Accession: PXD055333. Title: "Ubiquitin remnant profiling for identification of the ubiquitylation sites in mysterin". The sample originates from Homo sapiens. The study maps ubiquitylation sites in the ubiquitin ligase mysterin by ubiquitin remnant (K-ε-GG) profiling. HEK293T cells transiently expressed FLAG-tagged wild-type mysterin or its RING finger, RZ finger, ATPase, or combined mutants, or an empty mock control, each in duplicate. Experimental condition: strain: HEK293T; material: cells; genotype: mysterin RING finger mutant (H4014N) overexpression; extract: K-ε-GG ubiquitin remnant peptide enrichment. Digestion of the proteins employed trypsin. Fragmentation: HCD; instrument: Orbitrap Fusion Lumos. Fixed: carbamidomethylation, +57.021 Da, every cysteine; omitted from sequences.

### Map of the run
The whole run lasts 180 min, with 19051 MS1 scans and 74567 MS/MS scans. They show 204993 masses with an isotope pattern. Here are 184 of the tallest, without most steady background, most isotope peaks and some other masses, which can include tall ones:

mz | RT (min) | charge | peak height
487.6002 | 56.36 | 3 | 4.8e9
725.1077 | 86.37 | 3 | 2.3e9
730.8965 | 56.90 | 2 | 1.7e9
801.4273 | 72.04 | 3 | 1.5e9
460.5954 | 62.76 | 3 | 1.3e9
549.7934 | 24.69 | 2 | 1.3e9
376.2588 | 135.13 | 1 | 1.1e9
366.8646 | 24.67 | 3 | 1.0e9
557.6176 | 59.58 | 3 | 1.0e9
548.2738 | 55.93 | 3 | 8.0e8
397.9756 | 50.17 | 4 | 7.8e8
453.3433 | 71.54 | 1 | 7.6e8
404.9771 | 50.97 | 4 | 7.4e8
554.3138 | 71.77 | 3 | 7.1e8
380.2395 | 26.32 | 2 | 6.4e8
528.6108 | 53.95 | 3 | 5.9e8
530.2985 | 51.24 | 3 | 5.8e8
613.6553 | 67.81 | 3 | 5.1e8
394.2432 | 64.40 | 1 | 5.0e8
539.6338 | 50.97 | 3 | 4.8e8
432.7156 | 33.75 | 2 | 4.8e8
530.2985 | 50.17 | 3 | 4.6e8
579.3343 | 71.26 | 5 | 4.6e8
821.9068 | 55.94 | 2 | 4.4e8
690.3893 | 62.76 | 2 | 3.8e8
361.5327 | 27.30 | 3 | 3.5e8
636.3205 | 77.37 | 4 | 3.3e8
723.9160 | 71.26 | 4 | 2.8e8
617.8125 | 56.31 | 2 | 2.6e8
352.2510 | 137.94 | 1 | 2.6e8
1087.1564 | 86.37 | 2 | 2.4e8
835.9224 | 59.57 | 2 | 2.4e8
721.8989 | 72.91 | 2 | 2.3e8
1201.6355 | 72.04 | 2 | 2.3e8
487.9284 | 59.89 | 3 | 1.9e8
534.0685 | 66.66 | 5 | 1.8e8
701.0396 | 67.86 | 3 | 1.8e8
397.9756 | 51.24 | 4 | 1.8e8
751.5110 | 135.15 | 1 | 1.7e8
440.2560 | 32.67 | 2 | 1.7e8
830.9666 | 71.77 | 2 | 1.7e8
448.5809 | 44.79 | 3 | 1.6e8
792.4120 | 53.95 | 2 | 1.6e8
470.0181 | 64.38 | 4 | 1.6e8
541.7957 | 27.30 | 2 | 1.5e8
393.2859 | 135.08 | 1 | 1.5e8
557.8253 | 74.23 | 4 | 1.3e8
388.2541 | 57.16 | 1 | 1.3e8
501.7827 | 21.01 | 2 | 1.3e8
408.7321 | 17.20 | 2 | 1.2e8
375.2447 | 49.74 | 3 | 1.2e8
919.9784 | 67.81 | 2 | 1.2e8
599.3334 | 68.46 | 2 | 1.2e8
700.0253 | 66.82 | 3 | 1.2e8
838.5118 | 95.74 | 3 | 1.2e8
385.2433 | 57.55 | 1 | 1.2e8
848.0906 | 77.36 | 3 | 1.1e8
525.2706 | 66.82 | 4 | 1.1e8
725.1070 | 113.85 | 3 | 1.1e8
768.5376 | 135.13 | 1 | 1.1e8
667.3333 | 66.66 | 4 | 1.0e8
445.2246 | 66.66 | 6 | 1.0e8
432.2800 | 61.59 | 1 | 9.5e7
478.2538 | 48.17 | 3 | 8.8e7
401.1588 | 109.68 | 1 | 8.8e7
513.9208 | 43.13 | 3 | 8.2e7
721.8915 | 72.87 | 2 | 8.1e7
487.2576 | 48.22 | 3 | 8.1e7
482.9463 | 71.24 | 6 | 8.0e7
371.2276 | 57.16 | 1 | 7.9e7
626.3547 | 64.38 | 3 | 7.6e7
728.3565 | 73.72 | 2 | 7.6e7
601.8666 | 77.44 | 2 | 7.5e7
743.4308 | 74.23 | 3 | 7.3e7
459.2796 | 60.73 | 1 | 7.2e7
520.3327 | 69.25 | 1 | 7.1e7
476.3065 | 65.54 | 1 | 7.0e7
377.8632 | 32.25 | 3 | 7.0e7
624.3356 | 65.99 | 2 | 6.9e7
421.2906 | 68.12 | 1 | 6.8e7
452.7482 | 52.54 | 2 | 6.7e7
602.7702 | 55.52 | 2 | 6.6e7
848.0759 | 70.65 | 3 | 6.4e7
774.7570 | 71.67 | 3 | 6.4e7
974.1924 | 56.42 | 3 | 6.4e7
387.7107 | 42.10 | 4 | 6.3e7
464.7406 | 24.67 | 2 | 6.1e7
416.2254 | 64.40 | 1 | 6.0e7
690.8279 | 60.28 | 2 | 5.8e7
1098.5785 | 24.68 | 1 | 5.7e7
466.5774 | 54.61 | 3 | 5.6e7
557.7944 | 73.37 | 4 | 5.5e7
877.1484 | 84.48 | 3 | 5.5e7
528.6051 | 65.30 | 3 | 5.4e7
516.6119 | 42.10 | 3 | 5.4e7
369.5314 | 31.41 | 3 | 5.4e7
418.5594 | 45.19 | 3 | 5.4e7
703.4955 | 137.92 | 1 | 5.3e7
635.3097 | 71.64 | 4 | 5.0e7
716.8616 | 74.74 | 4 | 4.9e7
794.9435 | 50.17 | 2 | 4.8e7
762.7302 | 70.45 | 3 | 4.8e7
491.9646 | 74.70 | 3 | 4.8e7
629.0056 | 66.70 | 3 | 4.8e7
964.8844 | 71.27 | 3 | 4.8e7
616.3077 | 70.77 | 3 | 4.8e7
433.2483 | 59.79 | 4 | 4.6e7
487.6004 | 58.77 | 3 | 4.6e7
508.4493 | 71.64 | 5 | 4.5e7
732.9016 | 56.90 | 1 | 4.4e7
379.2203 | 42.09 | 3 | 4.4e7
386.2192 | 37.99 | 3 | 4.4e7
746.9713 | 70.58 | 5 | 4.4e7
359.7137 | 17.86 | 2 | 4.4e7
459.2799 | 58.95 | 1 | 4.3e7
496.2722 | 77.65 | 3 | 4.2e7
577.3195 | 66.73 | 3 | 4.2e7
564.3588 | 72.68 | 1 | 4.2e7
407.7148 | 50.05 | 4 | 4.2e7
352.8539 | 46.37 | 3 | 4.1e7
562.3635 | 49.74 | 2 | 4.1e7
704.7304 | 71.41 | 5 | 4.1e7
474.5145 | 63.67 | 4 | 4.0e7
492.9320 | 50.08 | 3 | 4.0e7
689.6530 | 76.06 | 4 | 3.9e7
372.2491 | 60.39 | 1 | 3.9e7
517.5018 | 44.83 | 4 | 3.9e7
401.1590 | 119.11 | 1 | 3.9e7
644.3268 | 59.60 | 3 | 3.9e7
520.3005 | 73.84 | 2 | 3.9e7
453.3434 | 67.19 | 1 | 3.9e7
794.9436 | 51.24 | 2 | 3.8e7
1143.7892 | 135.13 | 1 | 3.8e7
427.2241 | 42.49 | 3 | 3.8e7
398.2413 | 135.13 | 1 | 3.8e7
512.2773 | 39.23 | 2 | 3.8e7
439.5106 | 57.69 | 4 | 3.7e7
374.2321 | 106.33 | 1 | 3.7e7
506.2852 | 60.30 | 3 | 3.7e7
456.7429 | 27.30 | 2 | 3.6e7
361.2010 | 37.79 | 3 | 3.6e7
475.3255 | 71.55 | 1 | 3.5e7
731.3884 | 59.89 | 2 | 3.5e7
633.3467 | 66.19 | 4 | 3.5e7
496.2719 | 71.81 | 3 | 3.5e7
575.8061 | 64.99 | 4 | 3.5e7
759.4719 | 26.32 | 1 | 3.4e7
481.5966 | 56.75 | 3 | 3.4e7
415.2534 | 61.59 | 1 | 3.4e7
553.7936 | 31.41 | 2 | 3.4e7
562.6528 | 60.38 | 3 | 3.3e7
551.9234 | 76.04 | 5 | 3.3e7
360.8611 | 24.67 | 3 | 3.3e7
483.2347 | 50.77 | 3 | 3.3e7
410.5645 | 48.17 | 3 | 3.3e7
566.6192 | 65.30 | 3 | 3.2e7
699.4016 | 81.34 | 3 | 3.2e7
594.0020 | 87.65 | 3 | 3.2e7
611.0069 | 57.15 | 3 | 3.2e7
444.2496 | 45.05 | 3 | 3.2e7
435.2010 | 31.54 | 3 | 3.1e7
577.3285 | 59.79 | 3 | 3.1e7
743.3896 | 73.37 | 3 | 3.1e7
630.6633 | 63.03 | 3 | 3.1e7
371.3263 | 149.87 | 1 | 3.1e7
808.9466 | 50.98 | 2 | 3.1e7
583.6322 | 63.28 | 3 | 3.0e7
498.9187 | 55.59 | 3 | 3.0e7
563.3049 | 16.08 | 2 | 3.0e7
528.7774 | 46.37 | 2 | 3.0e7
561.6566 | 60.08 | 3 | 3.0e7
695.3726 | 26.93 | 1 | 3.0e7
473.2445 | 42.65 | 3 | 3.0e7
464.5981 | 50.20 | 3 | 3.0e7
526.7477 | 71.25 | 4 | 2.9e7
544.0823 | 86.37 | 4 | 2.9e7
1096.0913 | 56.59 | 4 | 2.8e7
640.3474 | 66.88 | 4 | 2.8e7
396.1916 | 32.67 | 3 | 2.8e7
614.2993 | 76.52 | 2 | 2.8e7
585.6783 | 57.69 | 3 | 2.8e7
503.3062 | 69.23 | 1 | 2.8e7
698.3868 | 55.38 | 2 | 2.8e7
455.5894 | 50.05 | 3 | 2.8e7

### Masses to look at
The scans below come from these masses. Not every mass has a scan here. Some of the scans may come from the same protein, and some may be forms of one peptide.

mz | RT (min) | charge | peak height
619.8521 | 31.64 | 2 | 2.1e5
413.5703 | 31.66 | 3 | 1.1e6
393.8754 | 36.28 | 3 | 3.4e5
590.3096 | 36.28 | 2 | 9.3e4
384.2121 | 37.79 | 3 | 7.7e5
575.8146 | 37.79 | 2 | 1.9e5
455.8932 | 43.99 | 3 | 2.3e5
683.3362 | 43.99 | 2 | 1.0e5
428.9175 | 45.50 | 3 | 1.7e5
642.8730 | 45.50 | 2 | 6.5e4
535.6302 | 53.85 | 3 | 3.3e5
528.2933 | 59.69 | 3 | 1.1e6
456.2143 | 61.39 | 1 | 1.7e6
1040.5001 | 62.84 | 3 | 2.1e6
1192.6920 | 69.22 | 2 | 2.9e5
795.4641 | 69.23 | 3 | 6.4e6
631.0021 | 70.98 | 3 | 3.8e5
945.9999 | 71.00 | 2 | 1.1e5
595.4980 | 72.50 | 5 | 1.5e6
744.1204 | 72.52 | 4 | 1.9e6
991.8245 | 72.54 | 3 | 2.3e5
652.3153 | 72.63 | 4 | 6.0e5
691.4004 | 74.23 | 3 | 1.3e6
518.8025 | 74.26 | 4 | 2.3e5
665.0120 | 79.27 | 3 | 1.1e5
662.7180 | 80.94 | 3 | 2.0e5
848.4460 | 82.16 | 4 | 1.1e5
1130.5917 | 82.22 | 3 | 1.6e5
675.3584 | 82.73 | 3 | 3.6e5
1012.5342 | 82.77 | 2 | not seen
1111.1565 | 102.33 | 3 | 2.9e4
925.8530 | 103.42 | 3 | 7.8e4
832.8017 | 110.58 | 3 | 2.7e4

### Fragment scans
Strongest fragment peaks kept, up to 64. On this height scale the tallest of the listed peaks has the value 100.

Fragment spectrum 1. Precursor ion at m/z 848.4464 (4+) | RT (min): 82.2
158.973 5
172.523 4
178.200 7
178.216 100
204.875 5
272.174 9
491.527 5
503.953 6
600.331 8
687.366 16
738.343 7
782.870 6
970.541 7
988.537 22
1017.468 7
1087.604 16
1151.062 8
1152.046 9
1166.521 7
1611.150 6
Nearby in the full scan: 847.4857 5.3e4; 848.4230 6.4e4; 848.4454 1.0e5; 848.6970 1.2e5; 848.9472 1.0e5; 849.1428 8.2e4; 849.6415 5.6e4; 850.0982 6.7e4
Proposed sequence: IAPTK[GG]NEQQLFYISQPGSSVVTSLSPGEAVK as its M+1 isotope (low, 60%)
Protein: Double-strand break repair protein MRE11 (MRE11, P49959), if the peptide is right
Assignments: 600.33: y6; 687.37: y7; 988.54: y10; 1087.60: y11

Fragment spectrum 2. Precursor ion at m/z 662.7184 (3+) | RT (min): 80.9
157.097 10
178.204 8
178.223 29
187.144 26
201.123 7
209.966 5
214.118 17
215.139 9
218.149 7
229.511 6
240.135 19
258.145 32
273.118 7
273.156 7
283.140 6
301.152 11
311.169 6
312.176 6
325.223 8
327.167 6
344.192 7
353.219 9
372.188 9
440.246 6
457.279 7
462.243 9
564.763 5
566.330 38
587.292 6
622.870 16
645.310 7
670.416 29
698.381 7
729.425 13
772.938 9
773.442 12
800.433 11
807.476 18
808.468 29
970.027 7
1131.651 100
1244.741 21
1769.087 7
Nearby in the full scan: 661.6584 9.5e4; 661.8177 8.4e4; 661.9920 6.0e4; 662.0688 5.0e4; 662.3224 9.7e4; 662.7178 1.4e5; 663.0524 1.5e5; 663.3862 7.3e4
Proposed sequence: GVTIASGGVLPNIHPELLAK (high, 99%)
Protein: Core histone macro-H2A.1 (MACROH2A1, O75367)
Assignments: 157.10: b2; 187.14: int TI-CO; 201.12: y2-NH3; 214.12: int GGV; 215.14: int TI; 218.15: y2; 240.14: b3-H2O; 258.15: b3; 273.12: int ASGG; 301.15: int SGGV; 353.22: b4-H2O; 462.24: int PNIH; 566.33: y10++; 622.87: y11++; 670.42: y6; 698.38: b15-H2O++; 729.43: y14++; 772.94: y15++; 773.44: y15++ iso1; 807.48: y7; 808.47: y16++; 1131.65: y10; 1244.74: y11

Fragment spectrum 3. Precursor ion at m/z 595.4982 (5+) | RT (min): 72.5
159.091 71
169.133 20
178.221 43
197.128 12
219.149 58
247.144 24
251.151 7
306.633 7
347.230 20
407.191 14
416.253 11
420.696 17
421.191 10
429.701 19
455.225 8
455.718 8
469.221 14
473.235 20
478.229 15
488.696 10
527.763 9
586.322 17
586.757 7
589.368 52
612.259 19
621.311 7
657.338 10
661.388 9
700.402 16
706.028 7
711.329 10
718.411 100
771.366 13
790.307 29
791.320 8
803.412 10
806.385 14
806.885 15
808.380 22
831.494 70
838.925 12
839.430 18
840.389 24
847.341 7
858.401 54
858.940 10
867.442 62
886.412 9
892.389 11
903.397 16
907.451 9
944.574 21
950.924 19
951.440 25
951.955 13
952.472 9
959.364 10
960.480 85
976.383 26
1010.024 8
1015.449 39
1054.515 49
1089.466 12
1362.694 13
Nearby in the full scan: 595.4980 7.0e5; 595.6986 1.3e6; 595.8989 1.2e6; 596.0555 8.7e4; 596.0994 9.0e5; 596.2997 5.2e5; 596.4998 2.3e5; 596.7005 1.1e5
Proposed sequence: FVIHCNSPVWGADKCEELLEK[GG]TVK (fairly high, 90%); else FVIHCNSPVWGADKCEELLEKTVK[GG] (very low, 5%)
The fragments leave the site open.
Protein: Core histone macro-H2A.1 (MACROH2A1, O75367)
Assignments (best match): 159.09: imm(W); 197.13: y4+++; 219.15: a2; 247.14: b2; 251.15: int IH; 347.23: y3; 416.25: y6++; 420.70: b7-H2O++; 421.19: b7-NH3++; 429.70: b7++; 455.23: int EK[GG]T-H2O; 469.22: b8-H2O++; 473.24: int EK[GG]T; 478.23: b8++; 527.76: b9++; 586.32: int LEK[GG]T; 589.37: y4; 700.40: y5-H2O; 706.03: y17+++; 718.41: y5; 771.37: b6; 803.41: y12++; 806.39: b14++; 806.89: b14++ iso1; 831.49: y6; 838.93: y13++; 839.43: y13++ iso1; 840.39: b7-H2O; 858.40: b7; 858.94: y14-NH3++; 867.44: y14++; 886.41: b15++; 944.57: y7; 950.92: b16++; 951.96: y15-NH3++; 960.48: y15++; 1010.02: y16++; 1015.45: b17++; 1054.52: b9; 1362.69: y10

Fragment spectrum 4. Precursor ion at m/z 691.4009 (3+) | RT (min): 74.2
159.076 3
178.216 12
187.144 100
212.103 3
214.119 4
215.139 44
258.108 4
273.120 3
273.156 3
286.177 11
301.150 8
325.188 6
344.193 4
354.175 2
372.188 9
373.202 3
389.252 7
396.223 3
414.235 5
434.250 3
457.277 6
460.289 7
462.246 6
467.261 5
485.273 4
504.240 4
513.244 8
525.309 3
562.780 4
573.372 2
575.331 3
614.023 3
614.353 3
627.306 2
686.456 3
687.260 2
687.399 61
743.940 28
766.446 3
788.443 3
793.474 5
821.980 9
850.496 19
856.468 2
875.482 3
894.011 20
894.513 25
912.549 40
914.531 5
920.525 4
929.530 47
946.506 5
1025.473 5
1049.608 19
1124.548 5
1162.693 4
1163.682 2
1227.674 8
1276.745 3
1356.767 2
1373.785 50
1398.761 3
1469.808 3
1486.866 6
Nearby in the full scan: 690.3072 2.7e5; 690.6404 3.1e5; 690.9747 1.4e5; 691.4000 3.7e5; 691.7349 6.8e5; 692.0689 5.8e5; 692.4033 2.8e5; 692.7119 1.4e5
Proposed sequence: TIASGGVLPNIHPELLAK[GG]K (fairly high, 95%)
Protein: Core histone macro-H2A.1 (MACROH2A1, O75367)
Assignments: 159.08: int AS; 187.14: a2; 212.10: int PN; 214.12: int GGV; 215.14: b2; 273.12: int ASGG; 286.18: b3; 301.15: int SGGV; 325.19: int LPN; 389.25: y2; 460.29: y3; 462.25: int PNIH; 525.31: y8++; 573.37: y4; 686.46: y5; 687.40: y11++; 743.94: y12++; 766.45: int PELLAK[GG]; 793.47: y13++; 821.98: y14++; 850.50: y15++; 894.01: y16++; 894.51: y16++ iso1; 912.55: y7; 920.53: y17-H2O++; 929.53: y17++; 1049.61: y8; 1162.69: y9; 1276.75: y10; 1356.77: y11-NH3; 1373.79: y11; 1486.87: y12

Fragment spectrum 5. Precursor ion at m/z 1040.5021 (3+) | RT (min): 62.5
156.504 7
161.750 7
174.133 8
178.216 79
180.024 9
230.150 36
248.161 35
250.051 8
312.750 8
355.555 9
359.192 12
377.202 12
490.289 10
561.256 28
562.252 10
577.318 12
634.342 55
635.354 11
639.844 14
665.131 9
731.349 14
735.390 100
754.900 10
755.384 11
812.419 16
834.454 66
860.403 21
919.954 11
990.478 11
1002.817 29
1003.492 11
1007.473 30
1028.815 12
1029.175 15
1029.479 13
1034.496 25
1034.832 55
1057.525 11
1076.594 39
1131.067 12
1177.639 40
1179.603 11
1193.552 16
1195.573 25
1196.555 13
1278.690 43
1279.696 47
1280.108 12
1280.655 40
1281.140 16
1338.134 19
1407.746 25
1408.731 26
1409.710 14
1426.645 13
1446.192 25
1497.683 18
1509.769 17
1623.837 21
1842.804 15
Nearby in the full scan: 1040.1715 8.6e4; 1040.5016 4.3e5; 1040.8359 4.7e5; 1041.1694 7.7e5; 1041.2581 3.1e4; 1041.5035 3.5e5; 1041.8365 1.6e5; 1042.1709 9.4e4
Proposed sequence: no peptide assigned

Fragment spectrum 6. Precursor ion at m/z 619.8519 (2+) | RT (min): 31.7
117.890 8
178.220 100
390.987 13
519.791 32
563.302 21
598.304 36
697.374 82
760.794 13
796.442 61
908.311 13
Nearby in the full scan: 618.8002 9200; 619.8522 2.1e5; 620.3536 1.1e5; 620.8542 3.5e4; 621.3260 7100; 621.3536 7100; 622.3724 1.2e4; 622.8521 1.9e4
Proposed sequence: LSK[GG]VVTANHR (high, 99%)
Protein: GTPase-activating protein and VPS9 domain-containing protein 1 (GAPVD1, Q14C86)
Assignments: 519.79: y8++; 563.30: y9++; 598.30: y5; 697.37: y6; 796.44: y7

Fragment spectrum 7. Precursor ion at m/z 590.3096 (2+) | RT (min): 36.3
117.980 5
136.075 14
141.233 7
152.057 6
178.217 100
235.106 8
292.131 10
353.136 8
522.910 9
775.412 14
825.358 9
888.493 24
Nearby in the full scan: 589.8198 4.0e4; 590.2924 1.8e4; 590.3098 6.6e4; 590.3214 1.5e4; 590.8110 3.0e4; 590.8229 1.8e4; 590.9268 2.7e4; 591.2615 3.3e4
Proposed sequence: YQLEK[GG]TQR (fairly high, 90%)
Protein: Double-strand break repair protein MRE11 (MRE11, P49959)
Assignments: 136.08: imm(Y); 292.13: b2; 775.41: y5; 888.49: y6

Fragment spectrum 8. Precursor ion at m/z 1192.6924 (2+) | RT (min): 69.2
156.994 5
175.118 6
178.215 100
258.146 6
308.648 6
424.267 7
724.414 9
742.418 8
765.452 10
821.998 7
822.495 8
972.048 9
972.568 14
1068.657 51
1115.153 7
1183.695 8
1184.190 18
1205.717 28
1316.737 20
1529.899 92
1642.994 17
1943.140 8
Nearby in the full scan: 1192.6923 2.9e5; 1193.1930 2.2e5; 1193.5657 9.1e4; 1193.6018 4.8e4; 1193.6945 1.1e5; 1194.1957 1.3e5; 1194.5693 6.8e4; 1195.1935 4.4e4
Relative to scan 2, the neutral mass is about 398.24 Da heavier. The peaks in common include scan 2's b3. Moved by the same mass, divided by the ion's charge: that scan's y6 to 1068.66 (y8 here), y7 to 1205.72 (y9 here), y10 to 1529.90 (y12 here), y10++ to 765.45 (y12++ here), y11 to 1642.99 (y13 here).
Proposed sequence: GVTIASGGVLPNIHPELLAK[GG]KR (low, 50%); else GVTIASGGVLPNIHPELLAKK[GG]R (low, 40%)
The fragments leave the site open.
Protein: Core histone macro-H2A.1 (MACROH2A1, O75367)
Assignments (best match): 175.12: y1; 258.15: b3; 742.42: b9; 765.45: y12++; 822.00: y13++; 822.50: y13++ iso1; 1068.66: y8; 1183.70: precursor-H2O++; 1184.19: precursor-NH3++; 1205.72: y9; 1316.74: b14; 1529.90: y12; 1642.99: y13; 1943.14: y17

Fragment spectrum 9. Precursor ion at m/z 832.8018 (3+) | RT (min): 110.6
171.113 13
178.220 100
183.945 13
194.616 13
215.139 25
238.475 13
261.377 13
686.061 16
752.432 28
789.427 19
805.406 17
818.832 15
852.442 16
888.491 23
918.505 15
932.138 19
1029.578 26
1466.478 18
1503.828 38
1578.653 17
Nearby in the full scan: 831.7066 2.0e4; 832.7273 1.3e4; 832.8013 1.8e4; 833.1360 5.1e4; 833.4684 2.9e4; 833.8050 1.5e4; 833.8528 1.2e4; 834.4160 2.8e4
Proposed sequence: ELPTPLITQPLYK[GG]VVLEAMAR (low, 60%)
Protein: Rho GTPase-activating protein SYDE1 (SYDE1, Q6ZW31), if the peptide is right
Assignments: 215.14: a2; 752.43: y12++; 789.43: y7; 888.49: y8; 1503.83: y12

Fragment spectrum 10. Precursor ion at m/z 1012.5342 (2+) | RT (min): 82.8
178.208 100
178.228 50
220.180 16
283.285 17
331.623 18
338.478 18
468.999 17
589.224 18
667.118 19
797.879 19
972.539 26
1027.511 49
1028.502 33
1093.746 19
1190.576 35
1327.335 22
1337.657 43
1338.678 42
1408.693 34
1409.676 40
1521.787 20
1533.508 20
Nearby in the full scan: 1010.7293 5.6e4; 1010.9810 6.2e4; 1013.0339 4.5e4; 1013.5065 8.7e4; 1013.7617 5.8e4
Proposed sequence: IFK[GG]LAFYPNQDGDILR (fairly high, 90%)
Protein: GTPase-activating protein and VPS9 domain-containing protein 1 (GAPVD1, Q14C86)
Assignments: 1027.51: y9; 1190.58: y10; 1337.66: y11; 1408.69: y12; 1521.79: y13

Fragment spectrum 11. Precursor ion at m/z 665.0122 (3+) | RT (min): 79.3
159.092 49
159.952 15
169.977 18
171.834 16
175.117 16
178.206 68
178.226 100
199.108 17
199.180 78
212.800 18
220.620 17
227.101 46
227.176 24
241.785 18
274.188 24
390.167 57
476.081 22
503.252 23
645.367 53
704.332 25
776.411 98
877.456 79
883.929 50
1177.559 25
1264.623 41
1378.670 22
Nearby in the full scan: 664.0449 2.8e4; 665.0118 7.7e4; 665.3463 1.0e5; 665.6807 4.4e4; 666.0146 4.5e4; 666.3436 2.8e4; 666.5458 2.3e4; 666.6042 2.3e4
Proposed sequence: ILPEYLSNWTMEK[GG]VR (high, 99%)
Protein: Apoptosis-inducing factor 1, mitochondrial (AIFM1, O95831)
Assignments: 159.09: imm(W); 175.12: y1; 199.11: int PE-CO; 199.18: a2; 227.10: int PE; 227.18: b2; 274.19: y2; 390.17: int PEY; 503.25: int LPEY; 645.37: y4; 776.41: y5; 877.46: y6; 883.93: y13++; 1177.56: y8; 1264.62: y9

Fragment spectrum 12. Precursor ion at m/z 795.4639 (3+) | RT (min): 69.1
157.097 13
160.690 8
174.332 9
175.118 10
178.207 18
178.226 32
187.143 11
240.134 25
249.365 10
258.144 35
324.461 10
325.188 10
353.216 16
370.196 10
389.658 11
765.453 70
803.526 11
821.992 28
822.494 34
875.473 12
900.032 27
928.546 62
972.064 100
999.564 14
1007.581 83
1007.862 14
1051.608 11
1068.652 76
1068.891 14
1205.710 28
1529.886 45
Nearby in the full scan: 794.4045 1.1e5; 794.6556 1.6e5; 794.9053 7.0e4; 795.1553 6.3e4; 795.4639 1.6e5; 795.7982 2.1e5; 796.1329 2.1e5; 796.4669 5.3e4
Compared with scan 2, the neutral mass is about 398.24 Da heavier. The peaks in common include that scan's b2 and b3. Moved by the same mass, divided by the ion's charge: that scan's y6 to 1068.65 (y8 here), y7 to 1205.71 (y9 here), y10 to 1529.89 (y12 here), y10++ to 765.45 (y12++ here), y11++ to 821.99 (y13++ here).
Proposed sequence: GVTIASGGVLPNIHPELLAK[GG]KR (low, 60%); else GVTIASGGVLPNIHPELLAKK[GG]R (low, 40%)
The fragments leave the site open.
Protein: Core histone macro-H2A.1 (MACROH2A1, O75367)
Assignments (best match): 157.10: b2; 175.12: y1; 240.13: b3-H2O; 258.14: b3; 325.19: int LPN; 353.22: b4-H2O; 765.45: y12++; 821.99: y13++; 822.49: y13++ iso1; 900.03: y15++; 928.55: y16++; 972.06: y17++; 1007.58: y18++; 1068.65: y8; 1205.71: y9; 1529.89: y12

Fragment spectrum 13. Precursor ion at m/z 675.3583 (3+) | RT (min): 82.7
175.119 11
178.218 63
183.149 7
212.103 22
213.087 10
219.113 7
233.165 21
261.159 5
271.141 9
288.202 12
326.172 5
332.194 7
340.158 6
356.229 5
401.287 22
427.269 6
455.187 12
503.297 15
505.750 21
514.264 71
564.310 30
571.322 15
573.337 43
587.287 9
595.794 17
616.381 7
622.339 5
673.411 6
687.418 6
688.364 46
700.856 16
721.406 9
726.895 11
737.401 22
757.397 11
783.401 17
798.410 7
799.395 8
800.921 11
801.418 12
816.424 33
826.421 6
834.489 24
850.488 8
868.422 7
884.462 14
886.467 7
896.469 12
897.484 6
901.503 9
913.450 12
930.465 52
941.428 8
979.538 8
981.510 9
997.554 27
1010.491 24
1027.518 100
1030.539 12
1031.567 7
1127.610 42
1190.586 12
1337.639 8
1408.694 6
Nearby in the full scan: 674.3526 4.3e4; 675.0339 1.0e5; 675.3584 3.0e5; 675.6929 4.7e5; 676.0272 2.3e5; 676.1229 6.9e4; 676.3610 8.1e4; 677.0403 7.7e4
The same neutral mass as scan 10, in a different charge state and at about the same time. The peaks in common include that scan's y9, y10, y11 and y12.
Proposed sequence: IFK[GG]LAFYPNQDGDILR (high, 99%)
Protein: GTPase-activating protein and VPS9 domain-containing protein 1 (GAPVD1, Q14C86)
Assignments: 175.12: y1; 212.10: int PN; 219.11: int AF; 233.17: a2; 261.16: b2; 288.20: y2; 332.19: int LAF; 356.23: int K[GG]L; 401.29: y3; 427.27: int K[GG]LA; 455.19: int PNQD; 503.30: b3; 505.75: y9-NH3++; 514.26: y9++; 573.34: y5; 587.29: y10-NH3++; 595.79: y10++; 616.38: b4; 687.42: b5; 688.36: y6; 798.41: y7-H2O; 799.40: y7-NH3; 816.42: y7; 834.49: b6; 913.45: y8-NH3; 930.47: y8; 979.54: b7-H2O; 997.55: b7; 1010.49: y9-NH3; 1027.52: y9; 1190.59: y10; 1337.64: y11; 1408.69: y12

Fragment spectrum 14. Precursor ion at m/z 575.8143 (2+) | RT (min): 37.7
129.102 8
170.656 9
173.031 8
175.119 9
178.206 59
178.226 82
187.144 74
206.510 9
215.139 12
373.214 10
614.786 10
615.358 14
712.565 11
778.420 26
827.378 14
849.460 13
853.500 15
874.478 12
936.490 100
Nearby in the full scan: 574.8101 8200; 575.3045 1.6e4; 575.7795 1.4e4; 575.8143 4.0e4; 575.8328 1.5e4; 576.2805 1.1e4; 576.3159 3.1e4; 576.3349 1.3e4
Proposed sequence: TISAYK[GG]TPR (high, 99%)
Protein: GTPase-activating protein and VPS9 domain-containing protein 1 (GAPVD1, Q14C86)
Assignments: 175.12: y1; 187.14: a2; 215.14: b2; 373.21: b4; 615.36: y4; 778.42: b6; 849.46: y6; 936.49: y7

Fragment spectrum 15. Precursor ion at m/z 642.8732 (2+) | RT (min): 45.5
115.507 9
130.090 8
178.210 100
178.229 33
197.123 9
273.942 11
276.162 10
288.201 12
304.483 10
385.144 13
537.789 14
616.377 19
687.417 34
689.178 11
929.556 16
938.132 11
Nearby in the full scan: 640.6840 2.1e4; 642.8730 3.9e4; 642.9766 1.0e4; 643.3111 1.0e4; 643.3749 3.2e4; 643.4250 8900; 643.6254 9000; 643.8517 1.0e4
Proposed sequence: LGNAK[GG]AQSILR (fairly high, 90%)
Protein: Bifunctional UDP-N-acetylglucosamine 2-epimerase/N-acetylmannosamine kinase (GNE, Q9Y223)
Assignments: 288.20: y2; 616.38: y5; 687.42: y6; 929.56: y7

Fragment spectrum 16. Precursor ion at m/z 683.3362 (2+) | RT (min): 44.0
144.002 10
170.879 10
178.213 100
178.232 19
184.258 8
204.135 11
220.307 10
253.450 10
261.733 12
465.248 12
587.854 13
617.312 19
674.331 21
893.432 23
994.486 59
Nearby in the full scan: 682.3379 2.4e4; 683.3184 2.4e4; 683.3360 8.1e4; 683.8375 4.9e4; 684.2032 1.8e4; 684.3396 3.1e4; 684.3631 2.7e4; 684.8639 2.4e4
Proposed sequence: EK[GG]TGEEINFGK (fairly high, 90%)
Protein: Double-strand break repair protein MRE11 (MRE11, P49959)
Assignments: 204.14: y2; 465.25: y4; 674.33: precursor-H2O++; 893.43: y8; 994.49: y9

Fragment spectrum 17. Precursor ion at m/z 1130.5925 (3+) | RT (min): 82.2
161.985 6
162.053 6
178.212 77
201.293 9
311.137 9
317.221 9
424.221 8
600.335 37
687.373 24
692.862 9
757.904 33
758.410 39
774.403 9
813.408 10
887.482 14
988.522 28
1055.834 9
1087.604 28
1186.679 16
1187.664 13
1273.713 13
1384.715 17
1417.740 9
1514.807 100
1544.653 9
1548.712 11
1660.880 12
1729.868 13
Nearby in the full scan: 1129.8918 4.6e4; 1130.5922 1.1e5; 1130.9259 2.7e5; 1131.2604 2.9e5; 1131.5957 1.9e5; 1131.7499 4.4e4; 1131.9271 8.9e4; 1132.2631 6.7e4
Proposed sequence: IAPTK[GG]NEQQLFYISQPGSSVVTSLSPGEAVK (fairly high, 90%)
Protein: Double-strand break repair protein MRE11 (MRE11, P49959)
Assignments: 311.14: int FY; 317.22: y3; 424.22: int LFY; 600.34: y6; 687.37: y7; 692.86: b11++; 757.90: y16++; 758.41: y16++ iso1; 774.40: b12++; 813.41: y17-NH3++; 887.48: y9; 988.52: y10; 1087.60: y11; 1186.68: y12; 1273.71: y13; 1384.72: b11; 1417.74: y15; 1514.81: y16; 1660.88: b13; 1729.87: y18

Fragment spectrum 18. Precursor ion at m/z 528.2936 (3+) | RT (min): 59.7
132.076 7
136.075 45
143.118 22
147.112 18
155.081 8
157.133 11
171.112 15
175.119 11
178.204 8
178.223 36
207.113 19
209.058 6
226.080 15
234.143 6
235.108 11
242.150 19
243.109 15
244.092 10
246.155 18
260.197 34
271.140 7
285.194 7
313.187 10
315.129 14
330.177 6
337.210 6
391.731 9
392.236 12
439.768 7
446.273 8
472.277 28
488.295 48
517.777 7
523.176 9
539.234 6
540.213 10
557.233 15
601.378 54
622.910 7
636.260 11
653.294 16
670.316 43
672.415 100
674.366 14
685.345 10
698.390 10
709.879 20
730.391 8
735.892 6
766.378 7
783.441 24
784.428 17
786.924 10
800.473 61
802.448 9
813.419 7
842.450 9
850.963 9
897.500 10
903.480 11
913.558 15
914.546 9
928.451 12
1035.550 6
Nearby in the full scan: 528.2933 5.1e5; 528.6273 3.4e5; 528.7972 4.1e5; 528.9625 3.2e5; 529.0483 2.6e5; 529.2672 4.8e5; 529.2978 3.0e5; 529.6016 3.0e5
Proposed sequence: NQNEALLQAIK[GG]AR (high, 99%)
Protein: Tetratricopeptide repeat protein 4 (TTC4, O95801)
Assignments: 175.12: y1; 226.08: b2-NH3; 242.15: int LQ; 243.11: b2; 244.09: int NE; 246.16: y2; 313.19: int LQA; 315.13: int NEA; 488.30: y3; 557.23: b5; 601.38: y4; 653.29: b6-NH3; 670.32: b6; 672.42: y5; 766.38: b7-NH3; 783.44: y6-NH3; 800.47: y6; 913.56: y7

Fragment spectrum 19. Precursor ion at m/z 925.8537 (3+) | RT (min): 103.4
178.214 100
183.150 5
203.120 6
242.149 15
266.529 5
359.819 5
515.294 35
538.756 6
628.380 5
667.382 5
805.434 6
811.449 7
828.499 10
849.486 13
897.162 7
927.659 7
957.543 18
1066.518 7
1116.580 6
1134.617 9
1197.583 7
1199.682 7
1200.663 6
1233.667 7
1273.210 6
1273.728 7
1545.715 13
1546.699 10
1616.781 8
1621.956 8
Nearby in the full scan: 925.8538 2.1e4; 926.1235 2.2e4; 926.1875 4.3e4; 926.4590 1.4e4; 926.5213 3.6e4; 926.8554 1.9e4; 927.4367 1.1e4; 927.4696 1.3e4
Proposed sequence: MVPGINDSNILPLVLK[GG]ESLIPSVGR (fairly high, 90%)
Protein: Uncharacterized protein C5orf34 (C5orf34, Q96MH7)
Assignments: 203.12: a2; 515.29: y5; 628.38: y6; 828.50: y8; 957.54: y9; 1199.68: y10; 1273.21: y23++; 1621.96: y14

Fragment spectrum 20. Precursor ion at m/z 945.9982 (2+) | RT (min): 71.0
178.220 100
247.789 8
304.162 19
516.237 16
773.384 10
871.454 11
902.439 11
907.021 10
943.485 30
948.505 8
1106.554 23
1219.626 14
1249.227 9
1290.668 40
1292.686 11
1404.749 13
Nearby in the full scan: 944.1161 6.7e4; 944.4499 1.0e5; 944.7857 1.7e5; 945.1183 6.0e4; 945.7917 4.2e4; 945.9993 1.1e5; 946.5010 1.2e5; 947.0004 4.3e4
Proposed sequence: GSTK[GG]IALYGLGSIPDER (fairly high, 90%)
Protein: Double-strand break repair protein MRE11 (MRE11, P49959)
Assignments: 304.16: y2; 516.24: y4; 773.38: y7; 943.49: y9; 948.51: b8; 1106.55: y10; 1219.63: y11; 1290.67: y12

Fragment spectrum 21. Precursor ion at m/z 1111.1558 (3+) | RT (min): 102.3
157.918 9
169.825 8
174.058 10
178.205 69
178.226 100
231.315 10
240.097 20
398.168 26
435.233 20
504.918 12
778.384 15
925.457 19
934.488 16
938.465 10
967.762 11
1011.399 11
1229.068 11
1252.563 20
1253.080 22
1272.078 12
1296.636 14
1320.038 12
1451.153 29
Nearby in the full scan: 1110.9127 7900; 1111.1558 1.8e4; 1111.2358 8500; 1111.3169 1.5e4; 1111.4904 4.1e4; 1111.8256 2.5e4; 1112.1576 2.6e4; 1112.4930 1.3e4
Proposed sequence: [Acetyl]-MEQPGQDPTSDDVMDSFLEK[GG]FQSQPYR (fairly high, 90%)
Protein: Tetratricopeptide repeat protein 4 (TTC4, O95801)
Assignments: 174.06: b1; 398.17: int PGQD; 435.23: y3; 778.38: y6; 925.46: y7; 1252.56: y20++; 1296.64: y9; 1451.15: y24++

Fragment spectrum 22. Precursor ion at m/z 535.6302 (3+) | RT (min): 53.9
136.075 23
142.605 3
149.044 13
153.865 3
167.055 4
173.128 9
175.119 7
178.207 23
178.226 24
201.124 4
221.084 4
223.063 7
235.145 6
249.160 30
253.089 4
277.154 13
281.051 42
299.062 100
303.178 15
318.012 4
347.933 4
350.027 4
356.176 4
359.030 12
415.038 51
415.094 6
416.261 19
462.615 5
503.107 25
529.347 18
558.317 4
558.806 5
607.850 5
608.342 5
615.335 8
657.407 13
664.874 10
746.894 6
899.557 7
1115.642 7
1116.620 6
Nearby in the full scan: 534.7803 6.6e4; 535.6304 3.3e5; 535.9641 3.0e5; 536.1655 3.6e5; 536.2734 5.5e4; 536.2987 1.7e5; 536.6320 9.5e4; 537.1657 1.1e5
Proposed sequence: LYVNSEK[GG]QLIQR (high, 99%)
Protein: GTPase-activating protein and VPS9 domain-containing protein 1 (GAPVD1, Q14C86)
Assignments: 136.08: imm(Y); 175.12: y1; 249.16: a2; 277.15: b2; 303.18: y2; 416.26: y3; 529.35: y4; 558.32: y8++; 615.34: y9++; 657.41: y5; 664.87: y10++; 899.56: y6

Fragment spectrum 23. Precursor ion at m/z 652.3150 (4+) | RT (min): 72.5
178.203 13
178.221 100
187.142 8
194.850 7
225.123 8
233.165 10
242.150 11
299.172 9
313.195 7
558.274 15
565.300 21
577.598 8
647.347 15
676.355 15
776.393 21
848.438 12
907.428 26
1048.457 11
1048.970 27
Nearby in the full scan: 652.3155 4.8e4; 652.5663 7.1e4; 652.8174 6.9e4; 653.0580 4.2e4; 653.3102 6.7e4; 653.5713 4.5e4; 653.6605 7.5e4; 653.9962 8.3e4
Proposed sequence: no peptide assigned

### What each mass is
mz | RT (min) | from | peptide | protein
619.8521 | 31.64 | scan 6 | LSK[GG]VVTANHR | GAPVD1
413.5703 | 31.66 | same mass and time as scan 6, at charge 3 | LSK[GG]VVTANHR | GAPVD1
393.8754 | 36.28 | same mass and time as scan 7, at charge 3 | YQLEK[GG]TQR | MRE11
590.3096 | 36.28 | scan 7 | YQLEK[GG]TQR | MRE11
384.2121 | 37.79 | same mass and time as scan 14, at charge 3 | TISAYK[GG]TPR | GAPVD1
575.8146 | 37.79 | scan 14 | TISAYK[GG]TPR | GAPVD1
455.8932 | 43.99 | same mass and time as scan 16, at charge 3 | EK[GG]TGEEINFGK | MRE11
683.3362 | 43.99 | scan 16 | EK[GG]TGEEINFGK | MRE11
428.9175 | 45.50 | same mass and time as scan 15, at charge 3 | LGNAK[GG]AQSILR | GNE
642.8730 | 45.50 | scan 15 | LGNAK[GG]AQSILR | GNE
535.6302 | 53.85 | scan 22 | LYVNSEK[GG]QLIQR | GAPVD1
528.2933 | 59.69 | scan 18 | NQNEALLQAIK[GG]AR | TTC4
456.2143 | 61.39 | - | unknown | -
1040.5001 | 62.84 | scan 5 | unknown | -
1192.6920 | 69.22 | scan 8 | GVTIASGGVLPNIHPELLAK[GG]KR (site uncertain) | MACROH2A1
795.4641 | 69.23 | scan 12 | GVTIASGGVLPNIHPELLAK[GG]KR (site uncertain) | MACROH2A1
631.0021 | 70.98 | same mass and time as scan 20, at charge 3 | GSTK[GG]IALYGLGSIPDER | MRE11
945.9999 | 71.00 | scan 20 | GSTK[GG]IALYGLGSIPDER | MRE11
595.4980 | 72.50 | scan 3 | FVIHCNSPVWGADKCEELLEK[GG]TVK (site uncertain) | MACROH2A1
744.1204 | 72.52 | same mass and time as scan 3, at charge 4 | FVIHCNSPVWGADKCEELLEK[GG]TVK (site uncertain) | MACROH2A1
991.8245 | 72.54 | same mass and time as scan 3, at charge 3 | FVIHCNSPVWGADKCEELLEK[GG]TVK (site uncertain) | MACROH2A1
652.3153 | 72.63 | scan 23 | unknown | -
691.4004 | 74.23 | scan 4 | TIASGGVLPNIHPELLAK[GG]K | MACROH2A1
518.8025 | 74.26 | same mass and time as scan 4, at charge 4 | TIASGGVLPNIHPELLAK[GG]K | MACROH2A1
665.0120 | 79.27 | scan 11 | ILPEYLSNWTMEK[GG]VR | AIFM1
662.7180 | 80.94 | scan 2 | GVTIASGGVLPNIHPELLAK | MACROH2A1
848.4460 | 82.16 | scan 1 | IAPTK[GG]NEQQLFYISQPGSSVVTSLSPGEAVK as its M+1 isotope (uncertain) | MRE11, if the peptide is right
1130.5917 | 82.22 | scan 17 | IAPTK[GG]NEQQLFYISQPGSSVVTSLSPGEAVK | MRE11
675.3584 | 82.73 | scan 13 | IFK[GG]LAFYPNQDGDILR | GAPVD1
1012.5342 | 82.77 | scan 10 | IFK[GG]LAFYPNQDGDILR | GAPVD1
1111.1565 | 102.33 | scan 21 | [Acetyl]-MEQPGQDPTSDDVMDSFLEK[GG]FQSQPYR | TTC4
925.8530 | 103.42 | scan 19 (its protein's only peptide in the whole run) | MVPGINDSNILPLVLK[GG]ESLIPSVGR | C5orf34 (rests on one peptide)
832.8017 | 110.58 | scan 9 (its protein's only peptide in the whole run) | ELPTPLITQPLYK[GG]VVLEAMAR (uncertain) | SYDE1, if the peptide is right (rests on one peptide)

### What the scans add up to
- Scans 2, 3, 4, 8 and 12: 4 peptides of Core histone macro-H2A.1 (MACROH2A1, O75367). These scans cover residues 97-118 and 269-292 of its 369 residues.
- Scans 6, 10, 13, 14 and 22: 4 peptides of GTPase-activating protein and VPS9 domain-containing protein 1 (GAPVD1, Q14C86). These scans cover residues 18-29, 1325-1340, 1351-1360 and 1383-1391 of its 1478 residues.
- Scans 7, 16, 17 and 20: 4 peptides of Double-strand break repair protein MRE11 (MRE11, P49959). These scans cover residues 172-188, 251-281, 406-416 and 476-483 of its 708 residues. Scan 1 may belong here too.
- Scans 18 and 21: 2 peptides of Tetratricopeptide repeat protein 4 (TTC4, O95801). These scans cover residues 1-27 and 217-229 of its 387 residues.